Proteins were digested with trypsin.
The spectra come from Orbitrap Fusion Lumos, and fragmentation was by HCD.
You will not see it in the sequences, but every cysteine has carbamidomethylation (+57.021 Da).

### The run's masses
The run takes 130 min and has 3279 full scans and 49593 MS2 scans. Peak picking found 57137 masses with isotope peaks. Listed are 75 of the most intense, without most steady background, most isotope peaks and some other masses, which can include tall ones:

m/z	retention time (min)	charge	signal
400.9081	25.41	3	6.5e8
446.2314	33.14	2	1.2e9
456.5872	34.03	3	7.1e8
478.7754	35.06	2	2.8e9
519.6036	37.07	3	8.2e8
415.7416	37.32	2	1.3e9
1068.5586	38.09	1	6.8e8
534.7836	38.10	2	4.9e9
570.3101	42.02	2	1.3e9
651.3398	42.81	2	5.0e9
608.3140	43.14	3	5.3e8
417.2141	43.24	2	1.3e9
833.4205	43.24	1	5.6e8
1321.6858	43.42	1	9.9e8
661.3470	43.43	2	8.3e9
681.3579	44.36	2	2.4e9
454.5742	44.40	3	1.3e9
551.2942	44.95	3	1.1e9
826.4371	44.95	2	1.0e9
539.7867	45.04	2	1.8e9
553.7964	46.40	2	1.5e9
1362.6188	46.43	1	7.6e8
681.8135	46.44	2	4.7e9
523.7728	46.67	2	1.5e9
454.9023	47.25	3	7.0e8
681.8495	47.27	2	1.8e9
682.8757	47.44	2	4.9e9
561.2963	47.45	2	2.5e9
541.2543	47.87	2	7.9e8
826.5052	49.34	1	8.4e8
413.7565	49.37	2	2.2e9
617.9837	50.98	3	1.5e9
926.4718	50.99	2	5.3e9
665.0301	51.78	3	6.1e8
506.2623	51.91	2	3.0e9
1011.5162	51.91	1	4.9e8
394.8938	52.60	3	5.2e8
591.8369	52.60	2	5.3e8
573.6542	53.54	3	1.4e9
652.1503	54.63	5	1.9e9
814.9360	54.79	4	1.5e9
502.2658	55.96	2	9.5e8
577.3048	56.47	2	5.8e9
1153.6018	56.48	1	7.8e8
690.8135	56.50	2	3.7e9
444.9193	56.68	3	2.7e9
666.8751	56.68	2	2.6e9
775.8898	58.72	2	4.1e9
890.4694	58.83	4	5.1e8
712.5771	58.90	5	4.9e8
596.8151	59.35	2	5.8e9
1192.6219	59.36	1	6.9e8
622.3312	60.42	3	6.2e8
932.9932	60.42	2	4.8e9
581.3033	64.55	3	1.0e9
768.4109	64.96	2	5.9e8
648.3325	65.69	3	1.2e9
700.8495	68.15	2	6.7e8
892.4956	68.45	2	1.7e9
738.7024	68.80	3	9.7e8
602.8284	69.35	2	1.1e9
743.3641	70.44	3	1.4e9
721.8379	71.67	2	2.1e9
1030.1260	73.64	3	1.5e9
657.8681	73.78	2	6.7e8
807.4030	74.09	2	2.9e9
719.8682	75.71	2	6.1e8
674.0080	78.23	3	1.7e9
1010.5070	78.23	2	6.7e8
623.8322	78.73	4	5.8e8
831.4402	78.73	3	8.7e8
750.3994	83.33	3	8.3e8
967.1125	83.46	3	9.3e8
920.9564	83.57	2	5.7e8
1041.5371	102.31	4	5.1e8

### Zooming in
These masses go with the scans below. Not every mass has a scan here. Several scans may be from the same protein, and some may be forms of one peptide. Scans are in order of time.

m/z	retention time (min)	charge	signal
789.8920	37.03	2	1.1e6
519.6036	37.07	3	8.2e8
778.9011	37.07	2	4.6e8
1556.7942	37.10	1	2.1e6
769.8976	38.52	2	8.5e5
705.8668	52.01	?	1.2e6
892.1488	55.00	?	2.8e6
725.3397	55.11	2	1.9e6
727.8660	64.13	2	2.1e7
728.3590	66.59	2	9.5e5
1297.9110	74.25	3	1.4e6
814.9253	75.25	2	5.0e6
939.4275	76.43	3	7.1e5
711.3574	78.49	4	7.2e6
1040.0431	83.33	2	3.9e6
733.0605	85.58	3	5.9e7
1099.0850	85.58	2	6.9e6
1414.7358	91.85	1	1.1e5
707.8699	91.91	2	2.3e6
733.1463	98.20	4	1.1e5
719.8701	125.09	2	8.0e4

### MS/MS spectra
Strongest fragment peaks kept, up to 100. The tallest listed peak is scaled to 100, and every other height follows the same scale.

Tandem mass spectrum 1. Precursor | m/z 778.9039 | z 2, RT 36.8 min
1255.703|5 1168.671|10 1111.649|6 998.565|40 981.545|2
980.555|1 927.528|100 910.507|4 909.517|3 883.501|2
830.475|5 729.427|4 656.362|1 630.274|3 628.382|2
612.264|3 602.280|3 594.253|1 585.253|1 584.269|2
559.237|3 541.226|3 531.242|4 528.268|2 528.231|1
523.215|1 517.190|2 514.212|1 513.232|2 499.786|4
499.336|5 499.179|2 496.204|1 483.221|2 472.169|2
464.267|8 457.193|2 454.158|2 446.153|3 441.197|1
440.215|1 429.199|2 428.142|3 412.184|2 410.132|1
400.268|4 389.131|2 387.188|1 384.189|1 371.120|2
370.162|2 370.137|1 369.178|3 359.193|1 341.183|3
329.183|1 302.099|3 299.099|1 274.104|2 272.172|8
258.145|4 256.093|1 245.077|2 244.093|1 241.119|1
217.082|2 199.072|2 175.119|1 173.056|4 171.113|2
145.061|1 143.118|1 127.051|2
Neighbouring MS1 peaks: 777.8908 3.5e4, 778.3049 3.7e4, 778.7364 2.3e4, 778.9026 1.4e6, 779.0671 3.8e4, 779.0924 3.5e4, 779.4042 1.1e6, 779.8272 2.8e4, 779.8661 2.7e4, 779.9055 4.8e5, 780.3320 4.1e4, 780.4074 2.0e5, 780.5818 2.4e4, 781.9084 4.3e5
Putative IDs:
1) GDESGLAPTTEVKPR [0.99]
Identified fragments:
143.118 int. GL-CO
145.061 a2
171.113 int. GL
173.056 b2
175.119 y1
199.072 int. ES-H2O
217.082 int. ES
245.077 int. DE
258.145 int. SGL
272.172 y2
274.104 a3
302.099 b3
329.183 int. SGLA
371.120 b4-H2O
387.188 int. ESGL
389.131 b4
400.268 y3
428.142 b5-H2O
429.199 int. PTTE
446.153 b5
464.267 y8²⁺
499.336 y4
499.786 y9²⁺
528.268 int. PTTEV
531.242 a6
541.226 b6-H2O
559.237 b6
602.280 a7
612.264 b7-H2O
628.382 y5
630.274 b7
656.362 int. PTTEVK
729.427 y6
830.475 y7
909.517 y8-H2O
910.507 y8-NH3
927.528 y8
980.555 y9-H2O
981.545 y9-NH3
998.565 y9
1111.649 y10
1168.671 y11
1255.703 y12

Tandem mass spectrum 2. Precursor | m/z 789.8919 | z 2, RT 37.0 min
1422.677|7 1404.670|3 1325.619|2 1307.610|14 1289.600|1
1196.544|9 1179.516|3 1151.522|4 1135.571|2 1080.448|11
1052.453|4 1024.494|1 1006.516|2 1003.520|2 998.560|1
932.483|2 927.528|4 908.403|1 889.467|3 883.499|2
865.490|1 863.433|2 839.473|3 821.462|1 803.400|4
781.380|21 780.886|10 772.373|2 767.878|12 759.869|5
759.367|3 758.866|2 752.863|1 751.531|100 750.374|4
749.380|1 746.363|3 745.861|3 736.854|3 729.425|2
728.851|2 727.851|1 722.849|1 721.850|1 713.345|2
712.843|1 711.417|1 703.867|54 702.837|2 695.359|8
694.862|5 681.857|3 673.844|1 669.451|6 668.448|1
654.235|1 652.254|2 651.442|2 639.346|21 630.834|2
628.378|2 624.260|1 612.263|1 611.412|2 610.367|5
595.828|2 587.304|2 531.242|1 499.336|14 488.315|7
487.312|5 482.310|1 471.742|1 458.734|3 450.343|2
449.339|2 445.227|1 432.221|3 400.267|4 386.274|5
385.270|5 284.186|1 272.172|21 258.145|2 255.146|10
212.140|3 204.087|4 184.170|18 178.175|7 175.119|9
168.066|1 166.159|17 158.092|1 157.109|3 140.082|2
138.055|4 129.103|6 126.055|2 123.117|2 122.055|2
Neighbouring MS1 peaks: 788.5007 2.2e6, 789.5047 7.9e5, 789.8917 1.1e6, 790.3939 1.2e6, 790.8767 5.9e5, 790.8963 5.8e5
Putative IDs: no reliable match

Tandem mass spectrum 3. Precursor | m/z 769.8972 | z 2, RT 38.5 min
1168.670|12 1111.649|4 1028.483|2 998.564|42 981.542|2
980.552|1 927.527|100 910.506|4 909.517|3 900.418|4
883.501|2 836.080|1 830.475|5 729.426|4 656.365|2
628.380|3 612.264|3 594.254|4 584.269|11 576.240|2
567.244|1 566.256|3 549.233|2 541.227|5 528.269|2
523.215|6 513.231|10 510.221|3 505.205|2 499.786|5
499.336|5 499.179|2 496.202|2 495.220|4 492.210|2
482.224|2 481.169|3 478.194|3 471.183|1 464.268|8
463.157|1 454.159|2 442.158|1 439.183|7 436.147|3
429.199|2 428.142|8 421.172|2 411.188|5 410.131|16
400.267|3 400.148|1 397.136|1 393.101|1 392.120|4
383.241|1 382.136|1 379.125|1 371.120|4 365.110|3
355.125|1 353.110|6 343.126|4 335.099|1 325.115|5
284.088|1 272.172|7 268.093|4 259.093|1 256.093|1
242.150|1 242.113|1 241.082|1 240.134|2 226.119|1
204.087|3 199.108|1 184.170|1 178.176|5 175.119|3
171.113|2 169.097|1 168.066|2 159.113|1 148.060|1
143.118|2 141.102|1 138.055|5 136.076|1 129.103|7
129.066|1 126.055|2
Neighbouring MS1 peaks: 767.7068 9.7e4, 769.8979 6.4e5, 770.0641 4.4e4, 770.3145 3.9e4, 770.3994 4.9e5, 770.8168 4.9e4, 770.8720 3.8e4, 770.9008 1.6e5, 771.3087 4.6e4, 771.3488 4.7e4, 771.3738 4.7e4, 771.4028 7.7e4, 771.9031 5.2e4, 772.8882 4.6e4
Compared with scan 1, this peptide measures about 18.01 Da lighter. Shared peaks include scan 1's y6, y7, y8, y8²⁺, y9, y9²⁺, y10 and y11. Shifted by that mass: scan 1's b3 to 284.088, b4 to 371.120, b5 to 428.142, b6 to 541.227, b7 to 612.264.
Putative IDs:
1) GD[-18.0106]ESGLAPTTEVKPR [0.65]
2) GDE[-18.0106]SGLAPTTEVKPR [0.10]
3) GDES[-18.0106]GLAPTTEVKPR [0.10]
Identified fragments (best match):
141.102 int. AP-CO
143.118 int. GL-CO
169.097 int. AP
171.113 int. GL
175.119 y1
199.108 int. PT
242.150 int. GLA
256.093 a3
272.172 y2
284.088 b3
343.126 a4
353.110 b4-H2O
371.120 b4
383.241 y3-NH3
400.148 a5
400.267 y3
410.131 b5-H2O
428.142 b5
429.199 int. PTTE
464.268 y8²⁺
499.336 y4
499.786 y9²⁺
513.231 a6
523.215 b6-H2O
528.269 int. PTTEV
541.227 b6
584.269 a7
594.254 b7-H2O
612.264 b7
628.380 y5
656.365 int. PTTEVK
729.426 y6
830.475 y7
909.517 y8-H2O
910.506 y8-NH3
927.527 y8
980.552 y9-H2O
981.542 y9-NH3
998.564 y9
1111.649 y10
1168.670 y11

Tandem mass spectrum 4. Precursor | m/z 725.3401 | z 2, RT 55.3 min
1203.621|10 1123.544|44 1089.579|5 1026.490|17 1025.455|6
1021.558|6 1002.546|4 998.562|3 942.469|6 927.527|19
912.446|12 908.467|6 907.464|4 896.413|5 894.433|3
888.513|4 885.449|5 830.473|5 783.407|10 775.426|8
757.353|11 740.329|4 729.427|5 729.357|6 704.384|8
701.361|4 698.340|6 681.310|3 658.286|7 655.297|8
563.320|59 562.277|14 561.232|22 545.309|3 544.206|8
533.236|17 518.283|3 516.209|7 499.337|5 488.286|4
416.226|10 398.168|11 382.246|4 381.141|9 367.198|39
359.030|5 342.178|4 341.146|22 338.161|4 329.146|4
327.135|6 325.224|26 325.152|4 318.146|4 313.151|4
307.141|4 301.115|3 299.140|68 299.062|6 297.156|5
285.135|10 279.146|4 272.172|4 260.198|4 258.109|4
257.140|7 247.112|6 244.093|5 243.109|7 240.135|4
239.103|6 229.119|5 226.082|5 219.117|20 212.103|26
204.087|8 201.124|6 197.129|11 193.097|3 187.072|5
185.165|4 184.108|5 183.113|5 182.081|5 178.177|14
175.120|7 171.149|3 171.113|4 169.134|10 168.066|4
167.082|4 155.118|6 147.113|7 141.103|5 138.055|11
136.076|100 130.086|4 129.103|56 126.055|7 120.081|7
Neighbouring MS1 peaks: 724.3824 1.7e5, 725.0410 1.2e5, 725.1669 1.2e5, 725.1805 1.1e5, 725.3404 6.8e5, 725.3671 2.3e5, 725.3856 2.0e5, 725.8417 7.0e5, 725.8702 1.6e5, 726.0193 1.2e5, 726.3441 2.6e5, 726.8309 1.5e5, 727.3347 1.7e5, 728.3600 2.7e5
Putative IDs:
1) YYPNEGYPVKGY [0.99]
Identified fragments:
136.076 immonium Y
182.081 y1
239.103 y2
299.140 a2
301.115 int. NEG
318.146 int. GYP
325.224 int. PVK
327.135 b2
341.146 int. PNE
367.198 y3
382.246 int. PVKG
398.168 int. PNEG
488.286 int. YPVK
561.232 int. PNEGY
562.277 y10²⁺
563.320 y5
658.286 int. PNEGYP
783.407 y7
894.433 y8-H2O
912.446 y8
1026.490 y9
1123.544 y10

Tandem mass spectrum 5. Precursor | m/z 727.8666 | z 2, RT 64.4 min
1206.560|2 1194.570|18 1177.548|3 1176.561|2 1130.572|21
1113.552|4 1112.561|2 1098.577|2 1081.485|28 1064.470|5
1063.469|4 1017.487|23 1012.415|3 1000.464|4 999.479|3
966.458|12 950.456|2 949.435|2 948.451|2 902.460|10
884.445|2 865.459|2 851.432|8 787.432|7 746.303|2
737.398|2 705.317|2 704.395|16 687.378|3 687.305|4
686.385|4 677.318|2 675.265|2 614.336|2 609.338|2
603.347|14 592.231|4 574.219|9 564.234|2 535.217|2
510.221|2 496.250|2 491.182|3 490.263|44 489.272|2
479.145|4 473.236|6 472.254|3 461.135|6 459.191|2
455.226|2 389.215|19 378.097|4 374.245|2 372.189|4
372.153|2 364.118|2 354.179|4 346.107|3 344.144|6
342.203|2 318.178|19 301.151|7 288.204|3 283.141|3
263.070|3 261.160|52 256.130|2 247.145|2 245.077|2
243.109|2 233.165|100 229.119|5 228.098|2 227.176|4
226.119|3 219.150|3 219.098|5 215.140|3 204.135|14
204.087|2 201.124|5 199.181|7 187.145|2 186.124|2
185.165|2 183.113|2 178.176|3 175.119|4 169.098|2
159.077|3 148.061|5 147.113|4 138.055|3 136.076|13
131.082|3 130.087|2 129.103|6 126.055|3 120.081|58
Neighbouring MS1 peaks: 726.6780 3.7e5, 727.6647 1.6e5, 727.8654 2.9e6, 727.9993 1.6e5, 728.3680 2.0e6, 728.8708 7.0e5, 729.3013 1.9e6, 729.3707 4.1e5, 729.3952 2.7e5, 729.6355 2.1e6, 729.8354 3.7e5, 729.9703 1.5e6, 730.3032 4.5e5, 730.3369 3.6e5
Putative IDs:
1) FLLDDM[+15.9949]TITANGK [0.99]
Identified fragments:
120.081 immonium F
129.103 y1-H2O
130.087 y1-NH3
147.113 y1
186.124 y2-H2O
187.145 int. TI-CO
199.181 int. LL-CO
201.124 int. LD-CO
204.135 y2
215.140 int. TI
227.176 int. LL
229.119 int. LD
233.165 a2
243.109 int. ANG
261.160 b2
263.070 int. DM[+15.9949]
301.151 y3-NH3
318.178 y3
342.203 int. LLD
344.144 int. LDD
346.107 int. DM[+15.9949]T-H2O
364.118 int. DM[+15.9949]T
372.189 y4-NH3
374.245 b3
378.097 int. DDM[+15.9949]
389.215 y4
472.254 y5-H2O
473.236 y5-NH3
479.145 int. DDM[+15.9949]T
489.272 b4
490.263 y5
491.182 int. LDDM[+15.9949]
603.347 y6
686.385 y7-H2O
704.395 y7
787.432 y8-CH4SO
851.432 y8
902.460 y9-CH4SO
948.451 y9-H2O
949.435 y9-NH3
966.458 y9
1017.487 y10-CH4SO
1063.469 y10-H2O
1081.485 y10
1130.572 y11-CH4SO
1176.561 y11-H2O
1177.548 y11-NH3
1194.570 y11

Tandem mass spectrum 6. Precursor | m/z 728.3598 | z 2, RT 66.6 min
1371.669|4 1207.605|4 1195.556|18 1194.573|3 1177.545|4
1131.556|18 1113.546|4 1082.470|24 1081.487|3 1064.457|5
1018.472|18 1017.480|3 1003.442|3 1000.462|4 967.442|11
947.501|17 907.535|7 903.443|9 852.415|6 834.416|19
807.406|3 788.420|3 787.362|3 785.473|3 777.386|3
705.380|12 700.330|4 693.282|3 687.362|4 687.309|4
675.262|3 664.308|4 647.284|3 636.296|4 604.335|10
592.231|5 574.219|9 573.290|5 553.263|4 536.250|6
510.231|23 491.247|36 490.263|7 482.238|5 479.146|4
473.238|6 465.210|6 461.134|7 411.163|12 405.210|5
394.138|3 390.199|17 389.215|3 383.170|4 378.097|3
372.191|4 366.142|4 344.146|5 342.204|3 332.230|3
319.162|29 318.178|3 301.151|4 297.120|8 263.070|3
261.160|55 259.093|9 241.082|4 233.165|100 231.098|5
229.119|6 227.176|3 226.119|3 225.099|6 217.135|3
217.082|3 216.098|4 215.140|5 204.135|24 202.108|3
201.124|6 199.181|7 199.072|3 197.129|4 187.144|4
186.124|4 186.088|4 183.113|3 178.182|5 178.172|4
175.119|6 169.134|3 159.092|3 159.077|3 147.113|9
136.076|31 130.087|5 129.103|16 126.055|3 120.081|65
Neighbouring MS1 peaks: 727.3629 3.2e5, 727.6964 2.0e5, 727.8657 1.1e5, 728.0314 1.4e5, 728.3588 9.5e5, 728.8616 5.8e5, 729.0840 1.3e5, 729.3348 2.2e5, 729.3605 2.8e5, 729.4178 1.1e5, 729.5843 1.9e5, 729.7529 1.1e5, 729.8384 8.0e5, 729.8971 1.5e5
Against scan 5, the neutral mass is about 0.99 Da heavier. Shared peaks include scan 5's b2, y1 and y2. Moved by the same mass: scan 5's y3 to 319.162, y4 to 390.199, y5 to 491.247, y6 to 604.335, y7 to 705.380.
Putative IDs:
1) FLLDDM[+15.9949]TITAN[+0.9840]GK [0.98]
Identified fragments:
120.081 immonium F
129.103 y1-H2O
130.087 y1-NH3
147.113 y1
186.124 y2-H2O
187.144 int. TI-CO
197.129 int. TI-H2O
199.181 int. LL-CO
201.124 int. LD-CO
204.135 y2
215.140 int. TI
227.176 int. LL
229.119 int. LD
233.165 a2
261.160 b2
263.070 int. DM[+15.9949]
301.151 y3-H2O
319.162 y3
342.204 int. LLD
344.146 int. LDD
372.191 y4-H2O
378.097 int. DDM[+15.9949]
390.199 y4
473.238 y5-H2O
479.146 int. DDM[+15.9949]T
491.247 y5
604.335 y6
705.380 y7
788.420 y8-CH4SO
852.415 y8
903.443 y9-CH4SO
967.442 y9
1018.472 y10-CH4SO
1064.457 y10-H2O
1082.470 y10
1131.556 y11-CH4SO
1177.545 y11-H2O
1195.556 y11

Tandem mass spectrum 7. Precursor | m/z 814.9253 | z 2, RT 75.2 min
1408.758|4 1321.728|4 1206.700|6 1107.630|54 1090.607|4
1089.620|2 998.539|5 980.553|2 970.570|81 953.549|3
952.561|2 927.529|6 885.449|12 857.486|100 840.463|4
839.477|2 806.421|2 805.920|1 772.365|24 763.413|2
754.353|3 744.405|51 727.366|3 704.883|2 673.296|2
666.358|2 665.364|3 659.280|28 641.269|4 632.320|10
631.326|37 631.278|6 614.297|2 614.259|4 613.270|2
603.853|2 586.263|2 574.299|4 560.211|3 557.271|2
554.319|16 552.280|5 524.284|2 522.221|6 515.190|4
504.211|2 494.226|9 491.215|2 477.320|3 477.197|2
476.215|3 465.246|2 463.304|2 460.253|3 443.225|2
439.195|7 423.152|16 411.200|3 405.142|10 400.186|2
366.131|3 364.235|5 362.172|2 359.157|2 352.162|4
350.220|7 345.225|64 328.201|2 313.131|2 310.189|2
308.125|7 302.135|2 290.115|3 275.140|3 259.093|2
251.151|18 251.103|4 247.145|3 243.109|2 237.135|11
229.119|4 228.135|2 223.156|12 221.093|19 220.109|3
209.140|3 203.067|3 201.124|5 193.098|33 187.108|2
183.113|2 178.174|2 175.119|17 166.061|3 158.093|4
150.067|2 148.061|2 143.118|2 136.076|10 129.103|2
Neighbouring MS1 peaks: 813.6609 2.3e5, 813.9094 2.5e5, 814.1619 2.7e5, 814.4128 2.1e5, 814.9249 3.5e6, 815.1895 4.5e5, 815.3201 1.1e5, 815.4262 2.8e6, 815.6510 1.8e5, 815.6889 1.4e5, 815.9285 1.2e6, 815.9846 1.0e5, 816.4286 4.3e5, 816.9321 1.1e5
Putative IDs:
1) GYSDVHLLLGNDGLR [0.99]
Identified fragments:
136.076 immonium Y
158.093 y1-NH3
175.119 y1
193.098 a2
203.067 int. SD
209.140 int. VH-CO
221.093 b2
223.156 int. HL-CO
237.135 int. VH
251.103 int. YS
251.151 int. HL
290.115 b3-H2O
302.135 int. SDV
308.125 b3
328.201 y3-NH3
345.225 y3
350.220 int. VHL
352.162 int. DVH
364.235 int. HLL
366.131 int. YSD
400.186 int. LGND
405.142 b4-H2O
423.152 b4
439.195 int. SDVH
443.225 b8²⁺
460.253 y4
463.304 int. VHLL
465.246 int. DVHL
477.320 int. HLLL
494.226 a5
504.211 b5-H2O
522.221 b5
554.319 y10²⁺
557.271 y5-NH3
574.299 y5
603.853 y11²⁺
614.297 y6-NH3
641.269 b6-H2O
659.280 b6
704.883 y13²⁺
744.405 y7
754.353 b7-H2O
772.365 b7
805.920 precursor-H2O²⁺
806.421 precursor-H2O²⁺ M+1
839.477 y8-H2O
840.463 y8-NH3
857.486 y8
885.449 b8
952.561 y9-H2O
953.549 y9-NH3
970.570 y9
998.539 b9
1089.620 y10-H2O
1090.607 y10-NH3
1107.630 y10
1206.700 y11
1321.728 y12
1408.758 y13

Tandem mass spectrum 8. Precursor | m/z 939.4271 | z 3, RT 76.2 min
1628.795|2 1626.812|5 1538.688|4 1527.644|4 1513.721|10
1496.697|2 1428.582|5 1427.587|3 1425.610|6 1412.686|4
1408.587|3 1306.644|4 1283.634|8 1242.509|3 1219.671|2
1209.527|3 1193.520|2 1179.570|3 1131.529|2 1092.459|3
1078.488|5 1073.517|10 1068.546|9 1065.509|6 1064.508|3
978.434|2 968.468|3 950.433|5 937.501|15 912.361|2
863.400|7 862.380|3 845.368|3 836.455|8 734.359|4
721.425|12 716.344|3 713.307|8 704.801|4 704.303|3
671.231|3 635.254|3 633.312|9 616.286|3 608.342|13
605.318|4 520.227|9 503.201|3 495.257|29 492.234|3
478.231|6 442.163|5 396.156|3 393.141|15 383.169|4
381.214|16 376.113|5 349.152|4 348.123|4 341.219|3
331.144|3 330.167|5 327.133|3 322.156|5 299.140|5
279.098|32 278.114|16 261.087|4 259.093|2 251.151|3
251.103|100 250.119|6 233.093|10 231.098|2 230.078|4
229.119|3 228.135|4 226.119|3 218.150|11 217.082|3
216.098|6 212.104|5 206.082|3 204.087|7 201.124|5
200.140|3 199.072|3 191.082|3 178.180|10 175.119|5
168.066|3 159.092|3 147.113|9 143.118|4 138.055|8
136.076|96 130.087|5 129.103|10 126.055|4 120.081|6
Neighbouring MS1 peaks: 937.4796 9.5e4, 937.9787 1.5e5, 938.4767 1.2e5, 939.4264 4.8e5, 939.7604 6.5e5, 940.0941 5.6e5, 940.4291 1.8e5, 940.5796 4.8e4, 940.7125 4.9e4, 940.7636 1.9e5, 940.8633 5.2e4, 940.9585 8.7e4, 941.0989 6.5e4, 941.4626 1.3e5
Putative IDs:
1) DYYNDPNGNHLTESQMTDLINYAK [0.99]
Identified fragments:
129.103 y1-H2O
130.087 y1-NH3
136.076 immonium Y
147.113 y1
199.072 int. ES-H2O
200.140 y2-H2O
201.124 y2-NH3
212.104 int. PN
216.098 int. SQ
217.082 int. ES
218.150 y2
228.135 int. IN
229.119 int. DL
230.078 int. ND
231.098 int. TE
250.119 int. YN-CO
251.103 a2
251.151 int. HL
261.087 b2-H2O
278.114 int. YN
279.098 b2
299.140 int. YY-CO
327.133 int. YY
330.167 int. TDL
341.219 int. LIN
348.123 int. MTD
349.152 int. NYA
381.214 y3
383.169 int. PNGN
393.141 int. YND
442.163 b3
478.231 y4-NH3
495.257 y4
520.227 int. PNGNH
608.342 y5
633.312 y11-H2O²⁺
671.231 b5
721.425 y6
836.455 y7
937.501 y8
1064.508 y19-H2O²⁺
1068.546 y9
1073.517 y19²⁺
1179.570 y10-NH3
1209.527 b21-H2O²⁺
1283.634 y11
1412.686 y12
1496.697 y13-NH3
1513.721 y13
1626.812 y14

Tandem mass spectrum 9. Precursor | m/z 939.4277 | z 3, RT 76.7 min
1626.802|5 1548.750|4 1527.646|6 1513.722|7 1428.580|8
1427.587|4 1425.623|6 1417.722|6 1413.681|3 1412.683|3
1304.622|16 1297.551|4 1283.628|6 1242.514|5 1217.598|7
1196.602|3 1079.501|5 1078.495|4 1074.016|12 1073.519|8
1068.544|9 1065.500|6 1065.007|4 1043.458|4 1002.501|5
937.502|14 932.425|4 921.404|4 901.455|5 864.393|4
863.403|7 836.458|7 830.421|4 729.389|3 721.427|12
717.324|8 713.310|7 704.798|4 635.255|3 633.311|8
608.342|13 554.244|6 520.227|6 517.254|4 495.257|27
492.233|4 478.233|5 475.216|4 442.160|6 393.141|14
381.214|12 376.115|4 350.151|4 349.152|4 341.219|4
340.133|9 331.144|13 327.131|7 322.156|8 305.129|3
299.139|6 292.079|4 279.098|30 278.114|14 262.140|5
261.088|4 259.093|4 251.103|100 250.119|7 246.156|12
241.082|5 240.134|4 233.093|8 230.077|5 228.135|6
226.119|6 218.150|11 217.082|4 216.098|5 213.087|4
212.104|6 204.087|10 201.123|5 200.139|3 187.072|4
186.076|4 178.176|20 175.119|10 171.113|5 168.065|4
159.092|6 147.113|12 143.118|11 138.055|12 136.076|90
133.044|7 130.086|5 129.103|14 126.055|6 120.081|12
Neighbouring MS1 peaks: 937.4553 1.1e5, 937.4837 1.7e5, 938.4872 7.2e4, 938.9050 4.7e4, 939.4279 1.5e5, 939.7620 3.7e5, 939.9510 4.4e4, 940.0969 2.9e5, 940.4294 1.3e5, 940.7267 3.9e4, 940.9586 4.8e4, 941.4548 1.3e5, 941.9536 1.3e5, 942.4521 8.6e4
The same precursor as scan 8 and at about the same time. Recurring here: that scan's y7, y8, y9, y11, y12, y13, y14 and y19²⁺.
Putative IDs:
1) DYYNDPNGNHLTESQMTDLINYAK [0.99]
Identified fragments:
129.103 y1-H2O
130.086 y1-NH3
136.076 immonium Y
147.113 y1
200.139 y2-H2O
201.123 y2-NH3
212.104 int. PN
213.087 int. DP
216.098 int. SQ
217.082 int. ES
218.150 y2
228.135 int. IN
230.077 int. ND
250.119 int. YN-CO
251.103 a2
261.088 b2-H2O
278.114 int. YN
279.098 b2
327.131 int. NDP
341.219 int. LIN
349.152 int. NYA
381.214 y3
393.141 int. YND
442.160 b3
478.233 y4-NH3
495.257 y4
520.227 int. PNGNH
608.342 y5
633.311 y11-H2O²⁺
721.427 y6
836.458 y7
937.502 y8
1065.007 y19-NH3²⁺
1065.500 y19-NH3²⁺ M+1
1068.544 y9
1073.519 y19²⁺
1074.016 y19²⁺ M+1
1196.602 y10
1283.628 y11
1412.683 y12
1413.681 y12 M+1
1513.722 y13
1626.802 y14

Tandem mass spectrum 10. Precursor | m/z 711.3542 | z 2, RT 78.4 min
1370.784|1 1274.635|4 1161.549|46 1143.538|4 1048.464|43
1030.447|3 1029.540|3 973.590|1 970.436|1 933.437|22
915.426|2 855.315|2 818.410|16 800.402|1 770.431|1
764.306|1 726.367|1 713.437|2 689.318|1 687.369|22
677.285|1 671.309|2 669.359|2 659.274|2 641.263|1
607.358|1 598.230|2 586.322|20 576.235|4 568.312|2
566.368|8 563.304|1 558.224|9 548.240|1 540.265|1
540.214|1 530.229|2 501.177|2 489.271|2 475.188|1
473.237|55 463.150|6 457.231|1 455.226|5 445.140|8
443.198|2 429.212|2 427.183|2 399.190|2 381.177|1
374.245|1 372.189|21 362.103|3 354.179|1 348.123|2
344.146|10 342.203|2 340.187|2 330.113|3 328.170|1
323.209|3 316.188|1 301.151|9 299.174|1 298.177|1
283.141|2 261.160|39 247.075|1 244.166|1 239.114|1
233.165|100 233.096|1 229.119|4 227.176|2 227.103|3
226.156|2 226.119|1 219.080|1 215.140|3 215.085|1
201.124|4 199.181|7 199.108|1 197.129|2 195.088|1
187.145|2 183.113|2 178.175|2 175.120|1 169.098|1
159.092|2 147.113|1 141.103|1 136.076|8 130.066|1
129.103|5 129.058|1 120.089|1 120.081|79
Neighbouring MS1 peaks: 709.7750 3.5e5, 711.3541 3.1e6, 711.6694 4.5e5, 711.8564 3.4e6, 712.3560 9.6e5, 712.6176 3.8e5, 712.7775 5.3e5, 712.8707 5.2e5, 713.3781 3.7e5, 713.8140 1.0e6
Compared with scan 5, the neutral mass is about 33.02 Da lighter. The peaks in common include that scan's b2, b3, b4 and y1. Shifted by that mass: that scan's y8 to 818.410, y9 to 933.437, y10 to 1048.464, y11 to 1161.549.
Putative IDs:
1) FLLDDMTITAN[-17.0265]GK [0.65]
Identified fragments:
120.081 immonium F
129.103 y1-H2O
147.113 y1
187.145 int. TI-CO
197.129 int. TI-H2O
199.181 int. LL-CO
201.124 int. LD-CO
215.085 int. MT-H2O
215.140 int. TI
219.080 int. DM-CO
227.176 int. LL
229.119 int. LD
233.096 int. MT
233.165 a2
247.075 int. DM
261.160 b2
283.141 y3-H2O
298.177 int. TIT-H2O
301.151 y3
316.188 int. TIT
330.113 int. DMT-H2O
342.203 int. LLD
344.146 int. LDD
348.123 int. DMT
354.179 y4-H2O
362.103 int. DDM
372.189 y4
374.245 b3
455.226 y5-H2O
457.231 int. LLDD
463.150 int. DDMT
473.237 y5
475.188 int. LDDM
489.271 b4
568.312 y6-H2O
586.322 y6
669.359 y7-H2O
687.369 y7
800.402 y8-H2O
818.410 y8
915.426 y9-H2O
933.437 y9
1030.447 y10-H2O
1048.464 y10
1143.538 y11-H2O
1161.549 y11
1274.635 y12

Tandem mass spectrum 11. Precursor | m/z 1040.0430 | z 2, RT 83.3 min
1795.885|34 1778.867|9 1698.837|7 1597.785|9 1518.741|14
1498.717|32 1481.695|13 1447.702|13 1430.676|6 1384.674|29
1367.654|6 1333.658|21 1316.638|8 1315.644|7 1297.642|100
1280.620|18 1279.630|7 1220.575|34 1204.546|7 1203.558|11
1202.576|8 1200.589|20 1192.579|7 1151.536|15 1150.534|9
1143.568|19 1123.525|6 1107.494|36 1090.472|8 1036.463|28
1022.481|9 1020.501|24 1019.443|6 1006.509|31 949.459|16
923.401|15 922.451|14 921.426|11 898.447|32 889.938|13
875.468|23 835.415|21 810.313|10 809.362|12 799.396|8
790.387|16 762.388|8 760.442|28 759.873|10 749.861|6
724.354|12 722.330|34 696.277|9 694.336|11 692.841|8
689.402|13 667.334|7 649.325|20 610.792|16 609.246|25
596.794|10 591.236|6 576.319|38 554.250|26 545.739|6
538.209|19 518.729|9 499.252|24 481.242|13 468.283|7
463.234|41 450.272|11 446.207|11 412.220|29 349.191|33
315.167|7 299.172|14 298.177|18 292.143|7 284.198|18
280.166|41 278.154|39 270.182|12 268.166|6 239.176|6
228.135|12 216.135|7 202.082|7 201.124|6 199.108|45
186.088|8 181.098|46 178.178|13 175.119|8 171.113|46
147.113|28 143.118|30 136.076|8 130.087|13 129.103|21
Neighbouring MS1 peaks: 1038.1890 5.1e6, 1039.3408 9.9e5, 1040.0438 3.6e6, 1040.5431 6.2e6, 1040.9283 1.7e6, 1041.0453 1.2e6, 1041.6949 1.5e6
Putative IDs:
1) GLIPTVNSPGHMDAILNAMK [0.99]
Identified fragments:
129.103 y1-H2O
130.087 y1-NH3
143.118 a2
147.113 y1
171.113 b2
181.098 int. PT-H2O
186.088 int. NA
199.108 int. PT
201.124 int. TV
202.082 int. NS
228.135 int. LN
278.154 y2
280.166 int. PTV-H2O
284.198 b3
292.143 int. PGH
298.177 int. PTV
299.172 int. LNA
315.167 int. TVN
349.191 y3
412.220 int. PTVN
446.207 y4-NH3
463.234 y4
499.252 int. PTVNS
538.209 int. PGHMD
576.319 y5
609.246 int. PGHMDA
649.325 y12²⁺
689.402 y6
692.841 y13²⁺
749.861 y14²⁺
760.442 y7
790.387 y15-H2O²⁺
799.396 y15²⁺
875.468 y8
889.938 y17-NH3²⁺
898.447 y17²⁺
1006.509 y9
1143.568 y10
1200.589 y11
1279.630 y12-H2O
1280.620 y12-NH3
1297.642 y12
1367.654 y13-NH3
1384.674 y13
1481.695 y14-NH3
1498.717 y14
1597.785 y15
1698.837 y16
1778.867 y17-NH3
1795.885 y17

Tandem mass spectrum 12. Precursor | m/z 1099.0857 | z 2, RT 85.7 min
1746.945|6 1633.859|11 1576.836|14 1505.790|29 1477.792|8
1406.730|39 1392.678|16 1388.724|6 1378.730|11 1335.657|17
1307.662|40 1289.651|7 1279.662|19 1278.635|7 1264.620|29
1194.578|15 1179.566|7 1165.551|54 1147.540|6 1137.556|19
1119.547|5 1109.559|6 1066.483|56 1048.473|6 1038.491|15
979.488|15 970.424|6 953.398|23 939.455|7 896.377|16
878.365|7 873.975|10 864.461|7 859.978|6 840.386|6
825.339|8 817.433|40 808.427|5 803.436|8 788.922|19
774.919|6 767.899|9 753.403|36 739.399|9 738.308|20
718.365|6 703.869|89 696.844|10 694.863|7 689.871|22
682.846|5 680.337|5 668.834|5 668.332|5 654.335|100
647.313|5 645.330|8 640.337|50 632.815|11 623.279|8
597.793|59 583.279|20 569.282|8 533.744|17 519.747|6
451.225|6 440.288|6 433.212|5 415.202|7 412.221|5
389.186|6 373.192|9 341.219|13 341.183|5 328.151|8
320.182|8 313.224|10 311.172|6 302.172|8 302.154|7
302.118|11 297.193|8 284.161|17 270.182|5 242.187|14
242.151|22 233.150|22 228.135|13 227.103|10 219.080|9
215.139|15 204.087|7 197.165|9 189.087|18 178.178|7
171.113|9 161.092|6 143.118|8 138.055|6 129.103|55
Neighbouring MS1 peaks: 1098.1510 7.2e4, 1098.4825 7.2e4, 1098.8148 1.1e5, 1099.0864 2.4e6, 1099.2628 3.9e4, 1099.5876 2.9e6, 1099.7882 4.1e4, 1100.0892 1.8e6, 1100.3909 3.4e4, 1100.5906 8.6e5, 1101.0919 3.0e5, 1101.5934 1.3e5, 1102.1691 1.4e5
Putative IDs:
1) KLPETGTHDSAGLVVAGLMSTL [0.99]
Identified fragments:
143.118 int. GL-CO
161.092 int. ST-CO
171.113 int. GL
189.087 int. ST
215.139 y2-H2O
219.080 int. MS
227.103 int. PE
228.135 int. VAG
233.150 y2
242.151 int. AGL
242.187 b2
270.182 int. GLV
302.154 int. GLM
302.172 y3-H2O
320.182 y3
328.151 int. PET
341.219 int. AGLV
373.192 int. AGLM
389.186 int. GLMS
433.212 y4-H2O
451.225 y4
569.282 b11²⁺
597.793 b12²⁺
623.279 int. PETGTH
645.330 b13-H2O²⁺
654.335 b13²⁺
694.863 b14-H2O²⁺
703.869 b14²⁺
753.403 b15²⁺
788.922 b16²⁺
808.427 b17-H2O²⁺
817.433 b17²⁺
864.461 b8
873.975 b18²⁺
979.488 b9
1109.559 a11
1119.547 b11-H2O
1137.556 b11
1194.578 b12
1279.662 a13
1289.651 b13-H2O
1307.662 b13
1378.730 a14
1388.724 b14-H2O
1406.730 b14
1505.790 b15
1576.836 b16
1633.859 b17
1746.945 b18

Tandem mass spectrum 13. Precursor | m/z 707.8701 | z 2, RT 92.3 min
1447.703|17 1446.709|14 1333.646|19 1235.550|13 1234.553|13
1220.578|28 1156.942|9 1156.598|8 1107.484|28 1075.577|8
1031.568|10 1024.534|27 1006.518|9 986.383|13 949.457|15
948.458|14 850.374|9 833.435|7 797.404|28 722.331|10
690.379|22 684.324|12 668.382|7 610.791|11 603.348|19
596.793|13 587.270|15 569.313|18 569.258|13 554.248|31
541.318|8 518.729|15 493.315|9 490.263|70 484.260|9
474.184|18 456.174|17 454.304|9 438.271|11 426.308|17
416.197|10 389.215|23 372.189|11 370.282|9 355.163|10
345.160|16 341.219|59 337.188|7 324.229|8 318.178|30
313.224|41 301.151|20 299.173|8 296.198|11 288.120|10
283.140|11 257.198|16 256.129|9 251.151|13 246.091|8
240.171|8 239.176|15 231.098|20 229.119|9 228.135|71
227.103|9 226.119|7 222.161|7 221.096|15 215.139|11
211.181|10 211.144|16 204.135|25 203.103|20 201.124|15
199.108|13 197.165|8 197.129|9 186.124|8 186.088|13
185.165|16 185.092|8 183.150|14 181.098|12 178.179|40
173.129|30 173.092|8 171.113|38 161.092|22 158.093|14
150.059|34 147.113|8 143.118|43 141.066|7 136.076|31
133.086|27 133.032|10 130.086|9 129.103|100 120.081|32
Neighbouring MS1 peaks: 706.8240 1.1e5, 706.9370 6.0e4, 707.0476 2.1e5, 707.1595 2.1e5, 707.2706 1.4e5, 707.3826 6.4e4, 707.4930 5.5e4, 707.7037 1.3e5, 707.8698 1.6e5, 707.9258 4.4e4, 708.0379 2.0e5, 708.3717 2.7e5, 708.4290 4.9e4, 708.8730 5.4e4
Putative IDs:
1) TEGADIPIIGGMVAA [0.90]
Identified fragments:
161.092 y2
203.103 a2
231.098 b2
288.120 b3
456.174 b5-H2O
474.184 b5
569.258 b6-H2O
587.270 b6
684.324 b7
797.404 b8
1006.518 b11-H2O
1024.534 b11

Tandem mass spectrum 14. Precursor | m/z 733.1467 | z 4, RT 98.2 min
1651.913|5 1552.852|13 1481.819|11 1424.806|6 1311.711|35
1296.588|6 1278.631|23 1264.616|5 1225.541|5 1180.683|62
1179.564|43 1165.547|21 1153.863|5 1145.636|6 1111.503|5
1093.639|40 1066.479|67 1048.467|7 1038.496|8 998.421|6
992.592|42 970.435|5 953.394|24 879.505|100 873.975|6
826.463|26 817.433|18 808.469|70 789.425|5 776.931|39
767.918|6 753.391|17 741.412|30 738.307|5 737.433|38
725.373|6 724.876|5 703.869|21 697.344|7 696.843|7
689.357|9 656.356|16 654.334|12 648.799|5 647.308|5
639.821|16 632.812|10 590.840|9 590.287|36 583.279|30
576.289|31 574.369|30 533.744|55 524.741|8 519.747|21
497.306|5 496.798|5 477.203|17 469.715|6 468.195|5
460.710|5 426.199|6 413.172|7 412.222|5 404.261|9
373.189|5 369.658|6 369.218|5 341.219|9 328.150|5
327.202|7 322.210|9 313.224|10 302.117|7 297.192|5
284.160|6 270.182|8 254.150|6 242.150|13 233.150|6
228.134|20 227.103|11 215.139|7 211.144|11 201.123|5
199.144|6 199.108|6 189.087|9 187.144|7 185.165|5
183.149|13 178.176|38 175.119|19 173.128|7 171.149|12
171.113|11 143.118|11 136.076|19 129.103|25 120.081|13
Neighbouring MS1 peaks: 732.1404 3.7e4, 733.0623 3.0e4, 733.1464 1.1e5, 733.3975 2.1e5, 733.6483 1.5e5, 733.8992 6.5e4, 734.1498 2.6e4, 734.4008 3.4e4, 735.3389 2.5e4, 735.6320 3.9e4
Putative IDs:
1) LPETGTHDSAGLVVAGLMSTLAAYGLTKR [0.99]
Identified fragments:
136.076 immonium Y
143.118 int. GL-CO
171.113 int. GL
171.149 int. VV-CO
175.119 y1
183.149 a2
187.144 int. TL-CO
189.087 int. ST
199.108 int. PE-CO
199.144 int. VV
211.144 b2
215.139 int. TL
227.103 int. PE
228.134 int. VAG
242.150 int. AGL
270.182 int. GLV
327.202 int. VVAG
328.150 int. PET
341.219 int. AGLV
369.218 y6²⁺
373.189 int. AGLM
404.261 y3
426.199 b8²⁺
460.710 b9-H2O²⁺
469.715 b9²⁺
496.798 y9²⁺
524.741 b11-H2O²⁺
533.744 b11²⁺
574.369 y5
590.287 b12²⁺
590.840 y11²⁺
639.821 b13²⁺
656.356 y12²⁺
689.357 b14²⁺
724.876 b15²⁺
725.373 b15²⁺ M+1
737.433 y6
741.412 y14²⁺
753.391 b16²⁺
767.918 y15-H2O²⁺
776.931 y15²⁺
808.469 y7
826.463 y16²⁺
879.505 y8
992.592 y9
1048.467 b11-H2O
1066.479 b11
1093.639 y10
1179.564 b12
1180.683 y11
1278.631 b13
1311.711 y12
1424.806 y13
1481.819 y14
1552.852 y15
1651.913 y16

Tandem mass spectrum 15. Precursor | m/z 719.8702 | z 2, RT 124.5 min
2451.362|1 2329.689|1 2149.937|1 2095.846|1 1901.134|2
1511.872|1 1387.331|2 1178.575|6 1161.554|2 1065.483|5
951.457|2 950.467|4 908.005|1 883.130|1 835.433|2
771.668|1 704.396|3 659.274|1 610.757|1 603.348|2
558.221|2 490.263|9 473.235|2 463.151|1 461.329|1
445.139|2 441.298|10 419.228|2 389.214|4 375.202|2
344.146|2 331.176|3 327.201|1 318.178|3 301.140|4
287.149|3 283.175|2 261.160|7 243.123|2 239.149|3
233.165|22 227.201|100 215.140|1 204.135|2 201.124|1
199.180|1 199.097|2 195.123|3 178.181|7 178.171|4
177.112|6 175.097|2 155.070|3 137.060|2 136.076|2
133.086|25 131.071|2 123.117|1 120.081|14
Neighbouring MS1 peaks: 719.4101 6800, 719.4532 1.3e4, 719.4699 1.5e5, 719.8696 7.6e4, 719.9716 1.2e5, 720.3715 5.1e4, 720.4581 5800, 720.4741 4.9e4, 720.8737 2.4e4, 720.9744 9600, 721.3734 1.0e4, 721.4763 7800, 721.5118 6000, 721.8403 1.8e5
Compared with scan 5, this peptide measures about 15.99 Da lighter. Recurring here: that scan's b2, y2, y3, y4, y5, y6 and y7. Moved by the same mass: that scan's y8 to 835.433, y9 to 950.467, y10 to 1065.483, y11 to 1178.575.
Putative IDs:
1) FLLDDMTITANGK [0.99]
Identified fragments:
120.081 immonium F
204.135 y2
233.165 a2
261.160 b2
318.178 y3
344.146 int. LDD
389.214 y4
463.151 int. DDMT
473.235 y5-NH3
490.263 y5
603.348 y6
704.396 y7
835.433 y8
950.467 y9
1065.483 y10
1161.554 y11-NH3
1178.575 y11

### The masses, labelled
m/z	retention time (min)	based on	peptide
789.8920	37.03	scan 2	not assigned
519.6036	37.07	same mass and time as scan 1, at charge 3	GDESGLAPTTEVKPR
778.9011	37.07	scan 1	GDESGLAPTTEVKPR
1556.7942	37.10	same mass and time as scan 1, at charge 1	GDESGLAPTTEVKPR
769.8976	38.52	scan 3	GD[-18.0106]ESGLAPTTEVKPR (site uncertain)
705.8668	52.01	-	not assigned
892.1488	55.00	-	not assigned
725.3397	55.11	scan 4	YYPNEGYPVKGY
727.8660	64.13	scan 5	FLLDDM[+15.9949]TITANGK
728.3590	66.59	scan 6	FLLDDM[+15.9949]TITAN[+0.9840]GK
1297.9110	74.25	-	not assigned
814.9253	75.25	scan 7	GYSDVHLLLGNDGLR
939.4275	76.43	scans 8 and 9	DYYNDPNGNHLTESQMTDLINYAK
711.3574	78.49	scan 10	FLLDDMTITAN[-17.0265]GK (uncertain)
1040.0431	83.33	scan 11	GLIPTVNSPGHMDAILNAMK
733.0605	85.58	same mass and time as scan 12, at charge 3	KLPETGTHDSAGLVVAGLMSTL
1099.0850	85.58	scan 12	KLPETGTHDSAGLVVAGLMSTL
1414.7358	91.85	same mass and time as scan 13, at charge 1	TEGADIPIIGGMVAA
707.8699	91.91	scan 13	TEGADIPIIGGMVAA
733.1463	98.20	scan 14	LPETGTHDSAGLVVAGLMSTLAAYGLTKR
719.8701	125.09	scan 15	FLLDDMTITANGK